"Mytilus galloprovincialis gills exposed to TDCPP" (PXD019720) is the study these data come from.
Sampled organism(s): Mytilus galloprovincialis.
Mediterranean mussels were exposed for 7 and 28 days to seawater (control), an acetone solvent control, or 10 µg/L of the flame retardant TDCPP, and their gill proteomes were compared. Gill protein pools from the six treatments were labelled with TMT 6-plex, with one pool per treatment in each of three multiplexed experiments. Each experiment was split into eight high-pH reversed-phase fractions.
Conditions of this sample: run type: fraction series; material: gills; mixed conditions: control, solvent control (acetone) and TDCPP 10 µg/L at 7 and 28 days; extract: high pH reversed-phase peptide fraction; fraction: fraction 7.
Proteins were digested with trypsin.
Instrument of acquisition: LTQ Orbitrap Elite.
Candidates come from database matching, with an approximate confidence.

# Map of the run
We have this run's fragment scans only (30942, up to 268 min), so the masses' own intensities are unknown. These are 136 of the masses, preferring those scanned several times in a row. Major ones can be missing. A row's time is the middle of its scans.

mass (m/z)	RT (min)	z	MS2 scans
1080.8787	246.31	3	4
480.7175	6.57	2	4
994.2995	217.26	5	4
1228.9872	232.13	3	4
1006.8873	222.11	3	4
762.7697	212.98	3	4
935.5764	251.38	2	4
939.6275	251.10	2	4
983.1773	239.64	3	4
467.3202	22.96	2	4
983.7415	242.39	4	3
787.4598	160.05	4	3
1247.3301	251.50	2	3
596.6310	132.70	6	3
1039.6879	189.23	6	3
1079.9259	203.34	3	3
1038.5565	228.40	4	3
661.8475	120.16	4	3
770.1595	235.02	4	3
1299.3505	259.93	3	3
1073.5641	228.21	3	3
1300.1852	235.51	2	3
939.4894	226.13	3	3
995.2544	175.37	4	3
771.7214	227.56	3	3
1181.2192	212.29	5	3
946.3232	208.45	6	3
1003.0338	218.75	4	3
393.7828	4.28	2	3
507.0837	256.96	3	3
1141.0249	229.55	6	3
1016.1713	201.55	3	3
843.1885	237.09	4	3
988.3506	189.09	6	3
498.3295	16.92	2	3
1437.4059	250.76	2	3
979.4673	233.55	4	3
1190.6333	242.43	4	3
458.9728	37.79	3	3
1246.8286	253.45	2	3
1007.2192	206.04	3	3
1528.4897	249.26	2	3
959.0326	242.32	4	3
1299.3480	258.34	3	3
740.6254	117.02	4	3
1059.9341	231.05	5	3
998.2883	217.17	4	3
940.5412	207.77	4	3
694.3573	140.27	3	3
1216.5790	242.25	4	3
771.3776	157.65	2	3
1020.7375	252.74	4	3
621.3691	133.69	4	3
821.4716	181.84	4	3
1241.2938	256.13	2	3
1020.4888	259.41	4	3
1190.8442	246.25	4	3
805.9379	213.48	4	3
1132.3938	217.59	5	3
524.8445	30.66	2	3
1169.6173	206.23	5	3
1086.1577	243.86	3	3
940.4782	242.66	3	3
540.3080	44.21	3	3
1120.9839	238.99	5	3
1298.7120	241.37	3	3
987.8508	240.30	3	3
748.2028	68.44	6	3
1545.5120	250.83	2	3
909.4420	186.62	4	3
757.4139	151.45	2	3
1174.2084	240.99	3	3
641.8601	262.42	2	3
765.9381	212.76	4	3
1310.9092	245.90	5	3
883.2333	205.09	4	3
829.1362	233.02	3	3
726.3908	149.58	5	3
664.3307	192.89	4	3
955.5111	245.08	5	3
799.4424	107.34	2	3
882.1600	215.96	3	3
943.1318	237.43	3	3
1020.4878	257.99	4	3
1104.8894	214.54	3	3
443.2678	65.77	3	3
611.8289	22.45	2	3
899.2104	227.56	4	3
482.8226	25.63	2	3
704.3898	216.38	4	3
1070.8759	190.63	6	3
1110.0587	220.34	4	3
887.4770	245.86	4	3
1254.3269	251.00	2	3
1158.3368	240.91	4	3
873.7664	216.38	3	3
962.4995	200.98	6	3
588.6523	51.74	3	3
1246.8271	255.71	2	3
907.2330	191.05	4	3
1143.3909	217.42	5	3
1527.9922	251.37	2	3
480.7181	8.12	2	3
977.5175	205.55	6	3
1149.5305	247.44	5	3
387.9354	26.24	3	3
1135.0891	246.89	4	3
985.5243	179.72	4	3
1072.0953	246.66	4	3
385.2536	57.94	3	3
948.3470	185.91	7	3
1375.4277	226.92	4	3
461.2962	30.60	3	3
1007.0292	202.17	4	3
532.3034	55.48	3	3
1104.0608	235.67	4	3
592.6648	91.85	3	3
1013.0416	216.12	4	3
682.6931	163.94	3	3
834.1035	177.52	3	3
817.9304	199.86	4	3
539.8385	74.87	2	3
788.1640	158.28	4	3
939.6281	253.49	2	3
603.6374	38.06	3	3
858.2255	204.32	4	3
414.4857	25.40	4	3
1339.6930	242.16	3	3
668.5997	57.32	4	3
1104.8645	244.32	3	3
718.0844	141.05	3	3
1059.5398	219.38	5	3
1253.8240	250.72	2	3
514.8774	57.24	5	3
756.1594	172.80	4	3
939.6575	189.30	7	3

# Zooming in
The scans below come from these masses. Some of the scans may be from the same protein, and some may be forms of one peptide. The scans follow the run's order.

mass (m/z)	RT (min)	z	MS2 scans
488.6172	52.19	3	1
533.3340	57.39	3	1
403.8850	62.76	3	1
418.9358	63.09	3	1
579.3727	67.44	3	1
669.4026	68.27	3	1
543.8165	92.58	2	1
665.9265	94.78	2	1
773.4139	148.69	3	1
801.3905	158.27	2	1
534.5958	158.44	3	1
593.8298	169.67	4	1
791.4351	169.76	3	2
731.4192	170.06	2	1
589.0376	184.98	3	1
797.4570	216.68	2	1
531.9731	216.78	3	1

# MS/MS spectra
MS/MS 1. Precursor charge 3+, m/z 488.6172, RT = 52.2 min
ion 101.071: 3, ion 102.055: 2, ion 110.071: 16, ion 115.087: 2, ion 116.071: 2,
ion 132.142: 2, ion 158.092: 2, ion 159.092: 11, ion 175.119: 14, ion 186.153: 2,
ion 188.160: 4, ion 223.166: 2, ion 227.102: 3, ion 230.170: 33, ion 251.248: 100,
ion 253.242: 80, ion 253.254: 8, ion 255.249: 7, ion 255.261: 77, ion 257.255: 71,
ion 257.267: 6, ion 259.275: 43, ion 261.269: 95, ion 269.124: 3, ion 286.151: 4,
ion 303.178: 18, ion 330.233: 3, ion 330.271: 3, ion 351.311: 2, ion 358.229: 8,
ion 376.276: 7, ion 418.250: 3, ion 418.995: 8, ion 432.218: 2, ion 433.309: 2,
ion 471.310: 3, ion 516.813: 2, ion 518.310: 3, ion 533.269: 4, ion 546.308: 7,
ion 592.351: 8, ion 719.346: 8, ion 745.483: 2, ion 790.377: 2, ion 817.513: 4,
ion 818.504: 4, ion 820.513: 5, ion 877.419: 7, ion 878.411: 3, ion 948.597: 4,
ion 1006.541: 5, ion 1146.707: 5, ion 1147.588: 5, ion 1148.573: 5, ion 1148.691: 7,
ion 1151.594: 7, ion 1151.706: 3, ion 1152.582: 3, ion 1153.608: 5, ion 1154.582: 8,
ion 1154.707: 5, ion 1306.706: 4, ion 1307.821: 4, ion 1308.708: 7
Leading candidate: (+229.16)-K(+229.16)SAWTEQR
Estimated confidence: 90%
Interpreted peaks:
ion	m/z
y1 +R	175.119
y2 +Q	303.178
y3 +E	432.218
y4 +T	533.269
y5 +W	719.346
y6 +A	790.377
y7 +S	877.419
b3 +(+229.16)-K(+229.16)SA	745.483
b5 2+ +WT	516.813
y1-NH3	158.092
y2-NH3	286.151
imm. Q	101.071
imm. E	102.055
imm. W	159.092
intact tag	230.170

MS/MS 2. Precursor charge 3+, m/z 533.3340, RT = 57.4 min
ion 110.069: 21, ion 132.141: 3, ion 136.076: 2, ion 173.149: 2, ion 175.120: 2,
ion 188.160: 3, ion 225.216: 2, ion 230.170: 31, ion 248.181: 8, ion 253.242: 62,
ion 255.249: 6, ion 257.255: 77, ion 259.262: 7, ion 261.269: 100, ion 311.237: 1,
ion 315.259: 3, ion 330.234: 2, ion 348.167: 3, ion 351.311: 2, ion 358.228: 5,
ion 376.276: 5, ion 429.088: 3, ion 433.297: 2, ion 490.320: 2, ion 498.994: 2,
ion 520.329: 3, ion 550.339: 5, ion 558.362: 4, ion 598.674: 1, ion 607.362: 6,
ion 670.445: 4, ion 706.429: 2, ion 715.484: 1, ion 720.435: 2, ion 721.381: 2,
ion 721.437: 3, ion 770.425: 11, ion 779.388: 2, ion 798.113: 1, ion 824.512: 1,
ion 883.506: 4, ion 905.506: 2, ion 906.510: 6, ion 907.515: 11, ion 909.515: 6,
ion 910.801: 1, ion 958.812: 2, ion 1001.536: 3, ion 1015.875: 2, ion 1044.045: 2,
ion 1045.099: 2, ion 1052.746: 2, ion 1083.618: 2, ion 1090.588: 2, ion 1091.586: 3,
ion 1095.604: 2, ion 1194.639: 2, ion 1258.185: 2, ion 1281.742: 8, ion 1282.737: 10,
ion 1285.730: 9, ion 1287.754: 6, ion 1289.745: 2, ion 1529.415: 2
Leading candidate: (+229.16)-QK(+229.16)IYSSGK(+229.16)
Estimated confidence: 90%
Interpreted peaks:
ion	m/z
y1 +K(+229.16)	376.276
y2 +G	433.297
y3 +S	520.329
y4 +S	607.362
y5 +Y	770.425
y6 +I	883.506
b1 +(+229.16)-Q	358.228
b2 +K(+229.16)	715.484
a1	330.234
imm. Y	136.076
intact tag	230.170

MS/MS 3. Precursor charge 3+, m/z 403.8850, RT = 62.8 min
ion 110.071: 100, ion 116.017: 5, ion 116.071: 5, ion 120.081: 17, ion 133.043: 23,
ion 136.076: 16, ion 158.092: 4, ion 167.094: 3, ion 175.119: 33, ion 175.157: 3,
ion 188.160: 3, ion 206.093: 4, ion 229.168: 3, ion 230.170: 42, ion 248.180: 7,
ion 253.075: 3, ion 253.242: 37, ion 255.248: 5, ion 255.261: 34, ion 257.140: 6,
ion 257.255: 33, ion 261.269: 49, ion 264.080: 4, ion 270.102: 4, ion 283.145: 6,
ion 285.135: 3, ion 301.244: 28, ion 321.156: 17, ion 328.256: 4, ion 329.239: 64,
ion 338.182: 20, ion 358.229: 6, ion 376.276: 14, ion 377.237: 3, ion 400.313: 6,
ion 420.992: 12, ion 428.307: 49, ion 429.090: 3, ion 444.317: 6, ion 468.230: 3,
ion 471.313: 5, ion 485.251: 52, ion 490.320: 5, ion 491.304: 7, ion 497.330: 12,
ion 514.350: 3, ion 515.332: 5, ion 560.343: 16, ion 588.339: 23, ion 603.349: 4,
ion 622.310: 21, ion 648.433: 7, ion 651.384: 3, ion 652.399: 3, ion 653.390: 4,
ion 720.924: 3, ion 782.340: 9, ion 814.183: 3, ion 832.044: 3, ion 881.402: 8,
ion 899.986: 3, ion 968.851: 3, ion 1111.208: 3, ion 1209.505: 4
Leading candidate: (+229.16)-VVC(+57.02)HFYR
Estimated confidence: 99%
Interpreted peaks:
ion	m/z
y1 +R	175.119
y2 +Y	338.182
y3 +F	485.251
y4 +H	622.310
y5 +C(+57.02)	782.340
y6 +V	881.402
b1 +(+229.16)-V	329.239
b2 +V	428.307
b3 +C(+57.02)	588.339
y1-NH3	158.092
y2-NH3	321.156
a1	301.244
a2	400.313
a3	560.343
internal HF-CO	257.140
internal HF	285.135
imm. H	110.071
imm. F	120.081
imm. C(cam)	133.043
imm. Y	136.076
intact tag	230.170

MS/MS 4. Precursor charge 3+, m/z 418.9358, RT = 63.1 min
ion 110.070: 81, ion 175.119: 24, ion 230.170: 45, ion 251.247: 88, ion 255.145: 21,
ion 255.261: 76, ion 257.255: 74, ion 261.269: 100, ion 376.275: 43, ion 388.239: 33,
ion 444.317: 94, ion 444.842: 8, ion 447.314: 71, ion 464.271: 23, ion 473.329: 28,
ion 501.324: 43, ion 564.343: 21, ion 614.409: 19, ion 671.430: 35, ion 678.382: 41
Leading candidate: (+229.16)-TGILGHAK(+229.16)
Estimated confidence: 99%
Interpreted peaks:
ion	m/z
y1 +K(+229.16)	376.275
y2 +A	447.314
b2 +(+229.16)-TG	388.239
b3 +I	501.324
b4 +L	614.409
b5 +G	671.430
a3	473.329
imm. H	110.070
intact tag	230.170

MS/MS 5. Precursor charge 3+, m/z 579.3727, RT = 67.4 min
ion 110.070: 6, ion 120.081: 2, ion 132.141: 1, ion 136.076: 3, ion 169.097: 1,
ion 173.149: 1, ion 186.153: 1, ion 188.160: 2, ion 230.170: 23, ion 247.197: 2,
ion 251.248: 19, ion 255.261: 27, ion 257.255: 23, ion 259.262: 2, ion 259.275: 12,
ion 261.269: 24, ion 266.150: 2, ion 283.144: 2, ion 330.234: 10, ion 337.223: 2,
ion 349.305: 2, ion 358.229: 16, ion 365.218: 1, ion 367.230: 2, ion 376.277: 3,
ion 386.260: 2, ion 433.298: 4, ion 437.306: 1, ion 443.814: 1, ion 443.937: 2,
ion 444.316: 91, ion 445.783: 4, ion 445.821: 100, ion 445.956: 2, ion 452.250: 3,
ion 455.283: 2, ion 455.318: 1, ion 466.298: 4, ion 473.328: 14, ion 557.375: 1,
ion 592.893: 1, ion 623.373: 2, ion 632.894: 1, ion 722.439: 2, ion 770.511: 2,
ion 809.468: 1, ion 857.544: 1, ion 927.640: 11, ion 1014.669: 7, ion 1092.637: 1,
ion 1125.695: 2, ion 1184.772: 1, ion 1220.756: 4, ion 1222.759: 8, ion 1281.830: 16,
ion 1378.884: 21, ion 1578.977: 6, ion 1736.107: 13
Leading candidate: (+229.16)-QPPAVSPK(+229.16)PK(+229.16)
Estimated confidence: 99%
Interpreted peaks:
ion	m/z
y1 +K(+229.16)	376.277
y2 +P	473.328
y4 +PK(+229.16)	927.640
y5 +S	1014.669
y6 2+ +V	557.375
y7 +A	1184.772
y7 2+	592.893
y8 +P	1281.830
y9 +P	1378.884
b1 +(+229.16)-Q	358.229
b2 +P	455.283
b4 +PA	623.373
b5 +V	722.439
b6 +S	809.468
y2-H2O	455.318
a1	330.234
precursor	1736.107
internal PPA	266.150
internal PPAV	365.218
internal PPAVS	452.250
intact tag	230.170

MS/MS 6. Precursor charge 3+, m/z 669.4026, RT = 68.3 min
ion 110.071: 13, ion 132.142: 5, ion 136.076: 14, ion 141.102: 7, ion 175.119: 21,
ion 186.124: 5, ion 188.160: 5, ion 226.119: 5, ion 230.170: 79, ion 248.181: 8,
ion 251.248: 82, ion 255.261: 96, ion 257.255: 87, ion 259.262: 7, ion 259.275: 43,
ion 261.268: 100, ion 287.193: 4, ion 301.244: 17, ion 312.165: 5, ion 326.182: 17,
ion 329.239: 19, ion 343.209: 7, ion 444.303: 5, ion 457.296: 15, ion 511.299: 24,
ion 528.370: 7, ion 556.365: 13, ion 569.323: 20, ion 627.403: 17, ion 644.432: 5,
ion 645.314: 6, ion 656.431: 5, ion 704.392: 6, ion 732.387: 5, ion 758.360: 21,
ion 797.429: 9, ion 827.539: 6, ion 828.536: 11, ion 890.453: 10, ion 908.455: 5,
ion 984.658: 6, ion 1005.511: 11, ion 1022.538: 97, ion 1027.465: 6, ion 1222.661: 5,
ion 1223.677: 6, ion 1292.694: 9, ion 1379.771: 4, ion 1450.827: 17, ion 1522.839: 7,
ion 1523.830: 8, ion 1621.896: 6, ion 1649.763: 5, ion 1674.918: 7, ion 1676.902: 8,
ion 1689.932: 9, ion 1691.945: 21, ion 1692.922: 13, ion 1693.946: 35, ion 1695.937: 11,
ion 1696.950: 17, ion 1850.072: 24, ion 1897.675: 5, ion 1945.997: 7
Leading candidate: (+229.16)-VQVAK(+229.16)PQQSAPAPAR
Estimated confidence: 99%
Interpreted peaks:
ion	m/z
y1 +R	175.119
y3 +PA	343.209
y5 +PA	511.299
y8 +QSA	797.429
y10 +PQ	1022.538
y12 +AK(+229.16)	1450.827
b1 +(+229.16)-V	329.239
b2 +Q	457.296
b3 +V	556.365
b4 +A	627.403
b5 +K(+229.16)	984.658
y3-NH3	326.182
y9-NH3	908.455
y10-NH3	1005.511
a1	301.244
a3	528.370
internal QVAK(+229.16)	656.431
intact tag	230.170

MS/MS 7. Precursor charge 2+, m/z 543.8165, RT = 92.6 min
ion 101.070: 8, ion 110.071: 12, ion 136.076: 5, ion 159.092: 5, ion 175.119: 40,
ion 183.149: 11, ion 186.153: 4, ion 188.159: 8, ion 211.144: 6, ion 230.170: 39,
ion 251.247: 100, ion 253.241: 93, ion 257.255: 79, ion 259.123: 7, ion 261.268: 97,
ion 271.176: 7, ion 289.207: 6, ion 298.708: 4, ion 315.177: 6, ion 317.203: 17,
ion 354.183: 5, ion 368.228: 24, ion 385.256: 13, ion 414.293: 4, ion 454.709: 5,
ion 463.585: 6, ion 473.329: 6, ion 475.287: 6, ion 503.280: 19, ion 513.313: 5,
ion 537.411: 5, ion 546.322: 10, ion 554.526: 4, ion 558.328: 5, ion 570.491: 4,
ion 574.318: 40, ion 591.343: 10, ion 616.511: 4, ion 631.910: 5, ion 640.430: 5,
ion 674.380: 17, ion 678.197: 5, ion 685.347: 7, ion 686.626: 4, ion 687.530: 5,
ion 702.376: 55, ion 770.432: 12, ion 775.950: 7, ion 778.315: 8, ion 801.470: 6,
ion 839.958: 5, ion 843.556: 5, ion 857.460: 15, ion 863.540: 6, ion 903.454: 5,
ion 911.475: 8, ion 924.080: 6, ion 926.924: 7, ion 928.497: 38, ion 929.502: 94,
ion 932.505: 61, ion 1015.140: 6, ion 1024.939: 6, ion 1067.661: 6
Leading candidate: (+229.16)-SWAQPLR
Estimated confidence: 95%
Interpreted peaks:
ion	m/z
y1 +R	175.119
y3 +PL	385.256
y4 +Q	513.313
y6 +WA	770.432
b1 +(+229.16)-S	317.203
b2 +W	503.280
b3 +A	574.318
b4 +Q	702.376
y2-NH3	271.176
y3-NH3	368.228
b4-NH3	685.347
a1	289.207
a2	475.287
a3	546.322
a4	674.380
imm. Q	101.070
imm. W	159.092
intact tag	230.170

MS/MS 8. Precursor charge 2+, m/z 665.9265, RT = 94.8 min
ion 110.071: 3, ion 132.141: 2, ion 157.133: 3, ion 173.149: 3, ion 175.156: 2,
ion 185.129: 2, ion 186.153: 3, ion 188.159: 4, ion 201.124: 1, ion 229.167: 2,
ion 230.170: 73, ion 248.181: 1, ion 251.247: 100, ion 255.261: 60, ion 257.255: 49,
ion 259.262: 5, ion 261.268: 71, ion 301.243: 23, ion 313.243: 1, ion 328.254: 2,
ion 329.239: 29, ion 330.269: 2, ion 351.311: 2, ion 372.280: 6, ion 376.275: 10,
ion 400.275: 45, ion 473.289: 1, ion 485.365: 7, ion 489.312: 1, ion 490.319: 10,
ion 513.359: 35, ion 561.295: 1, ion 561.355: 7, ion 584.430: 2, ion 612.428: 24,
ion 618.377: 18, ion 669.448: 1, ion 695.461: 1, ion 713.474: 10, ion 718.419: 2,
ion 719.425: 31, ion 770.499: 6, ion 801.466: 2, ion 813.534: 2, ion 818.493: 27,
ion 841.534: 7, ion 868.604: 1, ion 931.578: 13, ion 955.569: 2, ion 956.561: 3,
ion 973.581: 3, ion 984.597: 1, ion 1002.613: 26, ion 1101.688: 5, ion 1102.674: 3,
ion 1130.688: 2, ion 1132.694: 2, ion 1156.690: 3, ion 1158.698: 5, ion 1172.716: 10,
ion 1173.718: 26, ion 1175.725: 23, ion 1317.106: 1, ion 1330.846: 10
Leading candidate: (+229.16)-VAIVTGANK(+229.16)
Estimated confidence: 99%
Interpreted peaks:
ion	m/z
y1 +K(+229.16)	376.275
y2 +N	490.319
y3 +A	561.355
y4 +G	618.377
y5 +T	719.425
y6 +V	818.493
y7 +I	931.578
y8 +A	1002.613
b1 +(+229.16)-V	329.239
b2 +A	400.275
b3 +I	513.359
b4 +V	612.428
b5 +T	713.474
b6 +G	770.499
b7 +A	841.534
b8 +N	955.569
y2-NH3	473.289
y6-NH3	801.466
y8-H2O	984.597
b5-H2O	695.461
a1	301.243
a2	372.280
a3	485.365
a4	584.430
a7	813.534
precursor	1330.846
internal AI-CO	157.133
internal AI	185.129
internal VT	201.124
intact tag	230.170

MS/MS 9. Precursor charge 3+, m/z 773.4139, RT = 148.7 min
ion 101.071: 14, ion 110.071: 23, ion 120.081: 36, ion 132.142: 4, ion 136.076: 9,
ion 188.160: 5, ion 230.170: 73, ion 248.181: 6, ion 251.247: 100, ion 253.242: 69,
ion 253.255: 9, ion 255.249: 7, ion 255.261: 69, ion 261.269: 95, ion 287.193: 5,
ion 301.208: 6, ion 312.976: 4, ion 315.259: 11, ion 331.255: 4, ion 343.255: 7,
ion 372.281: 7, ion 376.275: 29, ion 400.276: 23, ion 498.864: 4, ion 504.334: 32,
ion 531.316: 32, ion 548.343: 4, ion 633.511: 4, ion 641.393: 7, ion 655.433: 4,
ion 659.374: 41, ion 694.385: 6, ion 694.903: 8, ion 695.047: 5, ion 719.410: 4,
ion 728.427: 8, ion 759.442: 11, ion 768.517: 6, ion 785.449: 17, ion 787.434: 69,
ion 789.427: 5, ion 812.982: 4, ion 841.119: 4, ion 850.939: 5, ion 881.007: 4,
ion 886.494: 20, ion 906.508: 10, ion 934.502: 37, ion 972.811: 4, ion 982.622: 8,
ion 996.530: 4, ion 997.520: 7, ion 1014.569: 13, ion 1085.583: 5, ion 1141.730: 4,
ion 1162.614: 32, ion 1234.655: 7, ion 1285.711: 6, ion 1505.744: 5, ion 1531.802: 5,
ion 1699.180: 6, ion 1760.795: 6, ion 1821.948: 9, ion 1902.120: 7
Leading candidate: (+229.16)-GLMQQFIDAAQTGSHQK(+229.16)
Estimated confidence: 99%
Interpreted peaks:
ion	m/z
y1 +K(+229.16)	376.275
y2 +Q	504.334
y3 +H	641.393
y4 +S	728.427
y5 +G	785.449
y6 +T	886.494
y8 +AQ	1085.583
y12	1531.802
b1 +(+229.16)-G	287.193
b2 +L	400.276
b3 +M	531.316
b4 +Q	659.374
b5 +Q	787.434
b6 +F	934.502
b8 +ID	1162.614
y7-NH3	997.520
a2	372.281
a5	759.442
a6	906.508
imm. Q	101.071
imm. H	110.071
imm. F	120.081
intact tag	230.170

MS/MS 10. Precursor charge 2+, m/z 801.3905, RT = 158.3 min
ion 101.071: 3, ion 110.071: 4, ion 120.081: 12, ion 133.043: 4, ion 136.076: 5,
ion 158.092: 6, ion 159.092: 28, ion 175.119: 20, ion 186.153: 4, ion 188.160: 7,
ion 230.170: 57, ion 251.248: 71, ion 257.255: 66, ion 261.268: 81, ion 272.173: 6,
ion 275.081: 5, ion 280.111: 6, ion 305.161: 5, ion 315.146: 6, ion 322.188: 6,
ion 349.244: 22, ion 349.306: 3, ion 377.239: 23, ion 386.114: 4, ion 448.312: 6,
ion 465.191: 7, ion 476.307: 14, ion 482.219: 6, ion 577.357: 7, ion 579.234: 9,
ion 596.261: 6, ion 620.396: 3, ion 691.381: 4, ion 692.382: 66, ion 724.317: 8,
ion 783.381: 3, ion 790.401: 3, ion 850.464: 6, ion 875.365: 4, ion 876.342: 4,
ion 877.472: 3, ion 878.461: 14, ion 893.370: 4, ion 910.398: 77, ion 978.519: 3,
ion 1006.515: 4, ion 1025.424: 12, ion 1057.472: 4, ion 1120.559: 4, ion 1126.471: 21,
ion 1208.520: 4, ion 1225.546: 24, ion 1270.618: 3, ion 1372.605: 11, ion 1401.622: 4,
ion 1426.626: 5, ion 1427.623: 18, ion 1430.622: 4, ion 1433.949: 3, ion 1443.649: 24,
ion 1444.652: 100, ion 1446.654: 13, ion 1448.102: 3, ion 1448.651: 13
Leading candidate: (+229.16)-FVTDWQNC(+57.02)FR
Estimated confidence: 99%
Interpreted peaks:
ion	m/z
y1 +R	175.119
y2 +F	322.188
y3 +C(+57.02)	482.219
y4 +N	596.261
y5 +Q	724.317
y6 +W	910.398
y7 +D	1025.424
y8 +T	1126.471
y9 +V	1225.546
b1 +(+229.16)-F	377.239
b2 +V	476.307
b3 +T	577.357
b4 +D	692.382
b5 +W	878.461
b6 +Q	1006.515
b7 +N	1120.559
y1-NH3	158.092
y2-NH3	305.161
y3-NH3	465.191
y4-NH3	579.234
y6-NH3	893.370
y9-NH3	1208.520
a1	349.244
a2	448.312
a5	850.464
a6	978.519
internal NC(+57.02)	275.081
internal WQ	315.146
imm. Q	101.071
imm. F	120.081
imm. C(cam)	133.043
imm. W	159.092
intact tag	230.170

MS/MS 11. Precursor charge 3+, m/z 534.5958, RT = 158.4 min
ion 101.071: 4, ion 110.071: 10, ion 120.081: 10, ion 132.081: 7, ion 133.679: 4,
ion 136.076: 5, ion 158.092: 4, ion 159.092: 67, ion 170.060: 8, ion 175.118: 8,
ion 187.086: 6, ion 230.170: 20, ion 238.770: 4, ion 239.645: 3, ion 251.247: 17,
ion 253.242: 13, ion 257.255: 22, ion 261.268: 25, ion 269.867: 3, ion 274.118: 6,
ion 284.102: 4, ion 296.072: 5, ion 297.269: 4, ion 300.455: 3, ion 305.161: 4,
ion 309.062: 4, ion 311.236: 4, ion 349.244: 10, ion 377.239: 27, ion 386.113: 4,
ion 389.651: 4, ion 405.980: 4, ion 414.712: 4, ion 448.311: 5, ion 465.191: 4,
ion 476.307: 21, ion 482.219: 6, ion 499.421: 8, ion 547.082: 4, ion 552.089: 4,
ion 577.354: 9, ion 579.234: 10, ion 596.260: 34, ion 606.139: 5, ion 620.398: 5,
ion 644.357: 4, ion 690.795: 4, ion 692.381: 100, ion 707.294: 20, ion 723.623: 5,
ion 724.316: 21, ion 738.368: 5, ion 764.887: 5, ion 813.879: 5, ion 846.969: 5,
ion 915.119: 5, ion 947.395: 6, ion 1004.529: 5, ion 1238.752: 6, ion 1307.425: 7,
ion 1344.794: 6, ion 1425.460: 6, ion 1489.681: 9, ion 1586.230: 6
The same neutral mass as scan 10, in a different charge state and at about the same time. Recurring here: that scan's b1, b2, b3, b4, y1, y3, y4 and y5.
Leading candidate: (+229.16)-FVTDWQNC(+57.02)FR
Estimated confidence: 99%
Interpreted peaks:
ion	m/z
y1 +R	175.118
y3 +C(+57.02)F	482.219
y4 +N	596.260
y5 +Q	724.316
b1 +(+229.16)-F	377.239
b2 +V	476.307
b3 +T	577.354
b4 +D	692.381
y1-NH3	158.092
y2-NH3	305.161
y3-NH3	465.191
y4-NH3	579.234
y5-NH3	707.294
a1	349.244
a2	448.311
imm. Q	101.071
imm. F	120.081
imm. W	159.092
intact tag	230.170

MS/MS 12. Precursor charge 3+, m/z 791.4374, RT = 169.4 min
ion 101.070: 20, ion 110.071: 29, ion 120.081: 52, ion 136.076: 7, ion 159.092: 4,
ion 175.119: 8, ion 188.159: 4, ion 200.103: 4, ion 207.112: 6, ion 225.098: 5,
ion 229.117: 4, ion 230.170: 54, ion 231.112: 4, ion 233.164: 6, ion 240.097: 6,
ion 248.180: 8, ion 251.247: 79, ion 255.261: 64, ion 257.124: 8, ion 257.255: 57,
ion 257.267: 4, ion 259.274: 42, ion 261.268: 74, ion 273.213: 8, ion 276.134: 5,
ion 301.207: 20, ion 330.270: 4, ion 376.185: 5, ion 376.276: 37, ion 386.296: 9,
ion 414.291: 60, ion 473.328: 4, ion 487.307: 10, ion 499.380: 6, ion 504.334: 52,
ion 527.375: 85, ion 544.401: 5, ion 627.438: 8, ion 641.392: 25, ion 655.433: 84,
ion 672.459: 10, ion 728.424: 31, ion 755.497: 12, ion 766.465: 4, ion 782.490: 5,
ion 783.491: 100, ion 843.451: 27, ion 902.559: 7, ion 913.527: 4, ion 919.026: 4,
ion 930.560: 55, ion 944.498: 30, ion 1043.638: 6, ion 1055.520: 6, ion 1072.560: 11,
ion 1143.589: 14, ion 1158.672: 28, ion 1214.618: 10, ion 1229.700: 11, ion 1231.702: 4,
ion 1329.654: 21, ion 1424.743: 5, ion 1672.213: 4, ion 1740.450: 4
Leading candidate: (+229.16)-ALIQQFIDAAQTDSHQK(+229.16)
Estimated confidence: 99%
Interpreted peaks:
ion	m/z
y1 +K(+229.16)	376.276
y2 +Q	504.334
y3 +H	641.392
y4 +S	728.424
y5 +D	843.451
y6 +T	944.498
y7 +Q	1072.560
y8 +A	1143.589
y10 +DA	1329.654
b1 +(+229.16)-A	301.207
b2 +L	414.291
b3 +I	527.375
b4 +Q	655.433
b5 +Q	783.491
b6 +F	930.560
b7 +I	1043.638
b8 +D	1158.672
b9 +A	1229.700
y2-NH3	487.307
y7-NH3	1055.520
y11-H2O	1424.743
b5-NH3	766.465
b6-NH3	913.527
a1	273.213
a2	386.296
a3	499.380
a4	627.438
a5	755.497
a6	902.559
internal AQ	200.103
internal SH	225.098
internal ID	229.117
internal QQ	257.124
internal QF	276.134
internal FID	376.185
imm. Q	101.070
imm. H	110.071
imm. F	120.081
intact tag	230.170

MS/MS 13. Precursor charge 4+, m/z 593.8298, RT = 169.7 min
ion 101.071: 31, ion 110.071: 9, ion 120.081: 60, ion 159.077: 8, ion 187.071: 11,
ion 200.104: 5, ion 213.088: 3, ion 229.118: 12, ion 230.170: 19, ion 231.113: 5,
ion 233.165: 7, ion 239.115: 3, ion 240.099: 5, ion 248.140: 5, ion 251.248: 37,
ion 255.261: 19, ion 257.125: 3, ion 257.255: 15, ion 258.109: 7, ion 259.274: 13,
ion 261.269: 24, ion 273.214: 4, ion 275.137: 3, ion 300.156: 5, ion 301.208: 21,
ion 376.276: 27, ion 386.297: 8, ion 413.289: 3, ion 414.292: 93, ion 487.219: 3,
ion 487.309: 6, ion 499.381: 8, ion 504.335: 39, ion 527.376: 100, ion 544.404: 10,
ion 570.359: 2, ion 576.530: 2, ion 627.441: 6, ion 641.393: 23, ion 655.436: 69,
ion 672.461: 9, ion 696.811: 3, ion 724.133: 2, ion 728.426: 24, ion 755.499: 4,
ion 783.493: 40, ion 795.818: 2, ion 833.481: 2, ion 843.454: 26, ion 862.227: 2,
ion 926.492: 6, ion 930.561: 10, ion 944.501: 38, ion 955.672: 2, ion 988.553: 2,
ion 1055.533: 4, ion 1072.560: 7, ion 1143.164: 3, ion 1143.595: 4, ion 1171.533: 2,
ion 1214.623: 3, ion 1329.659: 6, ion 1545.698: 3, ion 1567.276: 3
Same neutral mass as scan 12, in a different charge state and at about the same time. Shared peaks include scan 12's y2, y3, y4, y5, y6, y7, y8 and y10.
Leading candidate: (+229.16)-ALIQQFIDAAQTDSHQK(+229.16)
Estimated confidence: 99%
Interpreted peaks:
ion	m/z
y1 +K(+229.16)	376.276
y2 +Q	504.335
y3 +H	641.393
y4 +S	728.426
y5 +D	843.454
y6 +T	944.501
y7 +Q	1072.560
y8 +A	1143.595
y9 +A	1214.623
y10 +D	1329.659
b1 +(+229.16)-A	301.208
b2 +L	414.292
b3 +I	527.376
b4 +Q	655.436
b5 +Q	783.493
b6 +F	930.561
y2-NH3	487.309
y6-H2O	926.492
y7-NH3	1055.533
a1	273.214
a2	386.297
a3	499.381
a4	627.441
a5	755.499
internal DA-CO	159.077
internal DA	187.071
internal AQ	200.104
internal ID	229.118
internal QQ	257.125
internal DAA	258.109
internal IDA	300.156
imm. Q	101.071
imm. H	110.071
imm. F	120.081
intact tag	230.170

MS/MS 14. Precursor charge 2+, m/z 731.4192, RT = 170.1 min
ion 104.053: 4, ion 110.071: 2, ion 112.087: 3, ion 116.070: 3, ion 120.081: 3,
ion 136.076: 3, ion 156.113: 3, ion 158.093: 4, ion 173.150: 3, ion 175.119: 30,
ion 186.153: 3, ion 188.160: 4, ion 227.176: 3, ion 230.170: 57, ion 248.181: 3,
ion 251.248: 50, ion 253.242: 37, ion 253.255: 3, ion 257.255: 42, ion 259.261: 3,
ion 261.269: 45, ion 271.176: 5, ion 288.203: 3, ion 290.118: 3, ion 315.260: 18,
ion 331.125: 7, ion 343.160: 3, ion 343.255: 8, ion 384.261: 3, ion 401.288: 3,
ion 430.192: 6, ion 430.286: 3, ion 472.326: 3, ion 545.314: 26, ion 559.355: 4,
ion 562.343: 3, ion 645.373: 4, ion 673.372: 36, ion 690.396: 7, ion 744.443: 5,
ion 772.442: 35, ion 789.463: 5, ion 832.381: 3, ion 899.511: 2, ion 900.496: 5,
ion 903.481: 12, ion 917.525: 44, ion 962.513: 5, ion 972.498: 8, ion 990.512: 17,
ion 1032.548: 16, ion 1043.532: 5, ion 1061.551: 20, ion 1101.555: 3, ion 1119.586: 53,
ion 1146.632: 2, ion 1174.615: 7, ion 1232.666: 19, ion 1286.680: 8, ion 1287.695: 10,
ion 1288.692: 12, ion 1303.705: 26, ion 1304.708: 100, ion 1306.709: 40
Leading candidate: (+229.16)-ISDQVMSALLR
Estimated confidence: 99%
Interpreted peaks:
ion	m/z
y1 +R	175.119
y2 +L	288.203
y3 +L	401.288
y4 +A	472.326
y5 +S	559.355
y6 +M	690.396
y7 +V	789.463
y8 +Q	917.525
y9 +D	1032.548
y10 +S	1119.586
b1 +(+229.16)-I	343.255
b2 +S	430.286
b3 +D	545.314
b4 +Q	673.372
b5 +V	772.442
b6 +M	903.481
b7 +S	990.512
b8 +A	1061.551
y1-NH3	158.093
y2-NH3	271.176
y3-NH3	384.261
y8-H2O	899.511
y8-NH3	900.496
b7-H2O	972.498
b8-H2O	1043.532
a1	315.260
a4	645.373
a5	744.443
a7	962.513
internal LL	227.176
internal MSA	290.118
internal SDQ	331.125
internal DQV	343.160
internal SDQV	430.192
imm. M	104.053
imm. R-NH3	112.087
intact tag	230.170

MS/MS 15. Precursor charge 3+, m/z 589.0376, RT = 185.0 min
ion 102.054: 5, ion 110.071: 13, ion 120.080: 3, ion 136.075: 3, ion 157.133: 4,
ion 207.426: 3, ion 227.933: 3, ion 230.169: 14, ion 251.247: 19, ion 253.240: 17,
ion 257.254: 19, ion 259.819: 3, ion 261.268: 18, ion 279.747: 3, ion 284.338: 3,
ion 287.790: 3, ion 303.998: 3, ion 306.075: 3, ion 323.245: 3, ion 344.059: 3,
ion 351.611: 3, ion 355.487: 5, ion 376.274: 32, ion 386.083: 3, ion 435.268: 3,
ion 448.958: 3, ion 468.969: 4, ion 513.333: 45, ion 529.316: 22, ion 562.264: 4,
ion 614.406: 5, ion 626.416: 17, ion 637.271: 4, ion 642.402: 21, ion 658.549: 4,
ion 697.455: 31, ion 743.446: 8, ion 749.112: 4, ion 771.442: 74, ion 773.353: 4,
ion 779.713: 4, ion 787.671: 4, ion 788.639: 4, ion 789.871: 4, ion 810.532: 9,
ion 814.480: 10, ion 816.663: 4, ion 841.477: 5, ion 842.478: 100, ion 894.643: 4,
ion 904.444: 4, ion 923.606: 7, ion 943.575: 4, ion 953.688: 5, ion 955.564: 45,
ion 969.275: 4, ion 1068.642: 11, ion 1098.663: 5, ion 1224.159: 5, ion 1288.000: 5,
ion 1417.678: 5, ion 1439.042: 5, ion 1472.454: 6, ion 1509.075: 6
Leading candidate: (+229.16)-LGEIEAILALHK(+229.16)
Estimated confidence: 99%
Interpreted peaks:
ion	m/z
y1 +K(+229.16)	376.274
y2 +H	513.333
y3 +L	626.416
y4 +A	697.455
y5 +L	810.532
b3 +(+229.16)-LGE	529.316
b4 +I	642.402
b5 +E	771.442
b6 +A	842.478
b7 +I	955.564
b8 +L	1068.642
a4	614.406
a5	743.446
a6	814.480
internal LALH	435.268
imm. E	102.054
imm. H	110.071
intact tag	230.169

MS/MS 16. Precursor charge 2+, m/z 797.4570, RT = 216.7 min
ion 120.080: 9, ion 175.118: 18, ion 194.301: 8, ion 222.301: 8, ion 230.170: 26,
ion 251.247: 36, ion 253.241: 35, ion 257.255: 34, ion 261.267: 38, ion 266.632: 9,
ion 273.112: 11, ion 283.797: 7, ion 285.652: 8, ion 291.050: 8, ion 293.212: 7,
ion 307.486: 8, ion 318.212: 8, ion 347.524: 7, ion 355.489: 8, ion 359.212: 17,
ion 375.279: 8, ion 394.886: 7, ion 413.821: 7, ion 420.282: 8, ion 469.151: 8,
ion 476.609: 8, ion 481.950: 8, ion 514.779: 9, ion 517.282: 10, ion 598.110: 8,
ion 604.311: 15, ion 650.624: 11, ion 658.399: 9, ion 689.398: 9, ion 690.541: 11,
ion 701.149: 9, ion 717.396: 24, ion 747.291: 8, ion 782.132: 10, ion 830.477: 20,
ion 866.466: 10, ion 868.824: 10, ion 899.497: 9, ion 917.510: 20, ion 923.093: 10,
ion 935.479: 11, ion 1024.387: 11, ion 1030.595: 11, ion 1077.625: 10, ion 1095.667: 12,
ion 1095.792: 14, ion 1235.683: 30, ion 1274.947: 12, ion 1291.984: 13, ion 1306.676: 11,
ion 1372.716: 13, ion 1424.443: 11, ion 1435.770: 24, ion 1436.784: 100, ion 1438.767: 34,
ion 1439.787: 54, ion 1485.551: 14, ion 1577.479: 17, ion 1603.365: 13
Leading candidate: (+229.16)-EASSLLSLLFER
Estimated confidence: 99%
Interpreted peaks:
ion	m/z
y1 +R	175.118
y9	1077.625
b1 +(+229.16)-E	359.212
b3 +AS	517.282
b4 +S	604.311
b5 +L	717.396
b6 +L	830.477
b7 +S	917.510
b8 +L	1030.595
b7-H2O	899.497
a5	689.398
imm. F	120.080
intact tag	230.170

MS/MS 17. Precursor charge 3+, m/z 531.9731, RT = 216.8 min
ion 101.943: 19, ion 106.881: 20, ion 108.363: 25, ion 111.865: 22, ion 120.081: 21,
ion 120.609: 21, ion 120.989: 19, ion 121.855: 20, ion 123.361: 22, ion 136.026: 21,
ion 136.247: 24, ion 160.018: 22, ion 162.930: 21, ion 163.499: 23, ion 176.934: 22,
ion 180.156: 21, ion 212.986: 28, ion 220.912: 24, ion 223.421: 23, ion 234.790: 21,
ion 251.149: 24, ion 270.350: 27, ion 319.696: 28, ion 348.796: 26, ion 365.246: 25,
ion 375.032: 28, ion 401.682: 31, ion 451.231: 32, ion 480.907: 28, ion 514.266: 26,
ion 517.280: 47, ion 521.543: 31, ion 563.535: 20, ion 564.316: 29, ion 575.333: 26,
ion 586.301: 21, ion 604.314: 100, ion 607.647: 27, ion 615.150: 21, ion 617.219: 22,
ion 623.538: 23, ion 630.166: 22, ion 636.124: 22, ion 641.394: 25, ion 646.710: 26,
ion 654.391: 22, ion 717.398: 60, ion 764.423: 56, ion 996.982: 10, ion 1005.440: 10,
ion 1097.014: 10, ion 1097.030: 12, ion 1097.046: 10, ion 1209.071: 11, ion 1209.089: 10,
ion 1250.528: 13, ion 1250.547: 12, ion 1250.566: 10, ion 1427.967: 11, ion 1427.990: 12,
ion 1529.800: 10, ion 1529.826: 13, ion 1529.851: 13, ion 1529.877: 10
Same neutral mass as scan 16, in a different charge state and at about the same time. The peaks in common include scan 16's b3, b4 and b5.
Leading candidate: (+229.16)-EASSLLSLLFER
Estimated confidence: 99%
Interpreted peaks:
ion	m/z
y3 +FER	451.231
y4 +L	564.316
y6 +SL	764.423
b3 +(+229.16)-EAS	517.280
b4 +S	604.314
b5 +L	717.398
b4-H2O	586.301
imm. F	120.081

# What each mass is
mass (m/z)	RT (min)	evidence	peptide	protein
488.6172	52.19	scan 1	(+229.16)-K(+229.16)SAWTEQR	Nuclear protein MDM1 (A0A8B6FBF4)
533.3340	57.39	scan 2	(+229.16)-QK(+229.16)IYSSGK(+229.16)	Uncharacterized protein (A0A8B6CG35)
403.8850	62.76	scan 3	(+229.16)-VVC(+57.02)HFYR	Thioredoxin domain-containing protein 9 (A0A8B6CEG6)
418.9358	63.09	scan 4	(+229.16)-TGILGHAK(+229.16)	Thioredoxin domain-containing protein 9 (A0A8B6CEG6)
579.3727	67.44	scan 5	(+229.16)-QPPAVSPK(+229.16)PK(+229.16)	PDZ domain-containing protein (A0A8B6DX56)
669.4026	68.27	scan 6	(+229.16)-VQVAK(+229.16)PQQSAPAPAR	PDZ domain-containing protein (A0A8B6DX56)
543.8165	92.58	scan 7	(+229.16)-SWAQPLR	Nuclear protein MDM1 (A0A8B6FBF4)
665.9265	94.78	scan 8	(+229.16)-VAIVTGANK(+229.16)	carbonyl reductase (NADPH) (A0A8B6FN73)
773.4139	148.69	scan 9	(+229.16)-GLMQQFIDAAQTGSHQK(+229.16)	a variant or close relative of carbonyl reductase (NADPH) (A0A8B6FN73)
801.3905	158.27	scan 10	(+229.16)-FVTDWQNC(+57.02)FR	EF-hand domain-containing protein (A0A8B6C1I8)
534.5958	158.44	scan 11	(+229.16)-FVTDWQNC(+57.02)FR	EF-hand domain-containing protein (A0A8B6C1I8)
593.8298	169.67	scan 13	(+229.16)-ALIQQFIDAAQTDSHQK(+229.16)	carbonyl reductase (NADPH) (A0A8B6FN73)
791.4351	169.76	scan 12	(+229.16)-ALIQQFIDAAQTDSHQK(+229.16)	carbonyl reductase (NADPH) (A0A8B6FN73)
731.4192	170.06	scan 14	(+229.16)-ISDQVMSALLR	Importin N-terminal domain-containing protein (A0A8B6EVV6)
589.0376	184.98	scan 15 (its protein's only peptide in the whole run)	(+229.16)-LGEIEAILALHK(+229.16)	EF-hand domain-containing protein (A0A8B6BKK7) (rests on one peptide)
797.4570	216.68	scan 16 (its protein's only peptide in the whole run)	(+229.16)-EASSLLSLLFER	Novel protein kinase C delta type (A0A8B6FL74) (rests on one peptide)
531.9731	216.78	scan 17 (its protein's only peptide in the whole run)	(+229.16)-EASSLLSLLFER	Novel protein kinase C delta type (A0A8B6FL74) (rests on one peptide)

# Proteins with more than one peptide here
- Scans 1 and 7: 2 peptides of Nuclear protein MDM1 (MGAL_10B091164, A0A8B6FBF4). These scans cover residues 78-85 and 162-168 of its 352 residues.
- Scans 3 and 4: 2 peptides of Thioredoxin domain-containing protein 9 (MGAL_10B049785, A0A8B6CEG6). These scans cover residues 88-94 and 199-206 of its 224 residues.
- Scans 5 and 6: 2 peptides of PDZ domain-containing protein (MGAL_10B022842, A0A8B6DX56). These scans cover residues 478-487 and 495-509 of its 633 residues.
- Scans 8, 9, 12 and 13: 3 peptides of carbonyl reductase (NADPH) (MGAL_10B091038, A0A8B6FN73) or of its close relatives.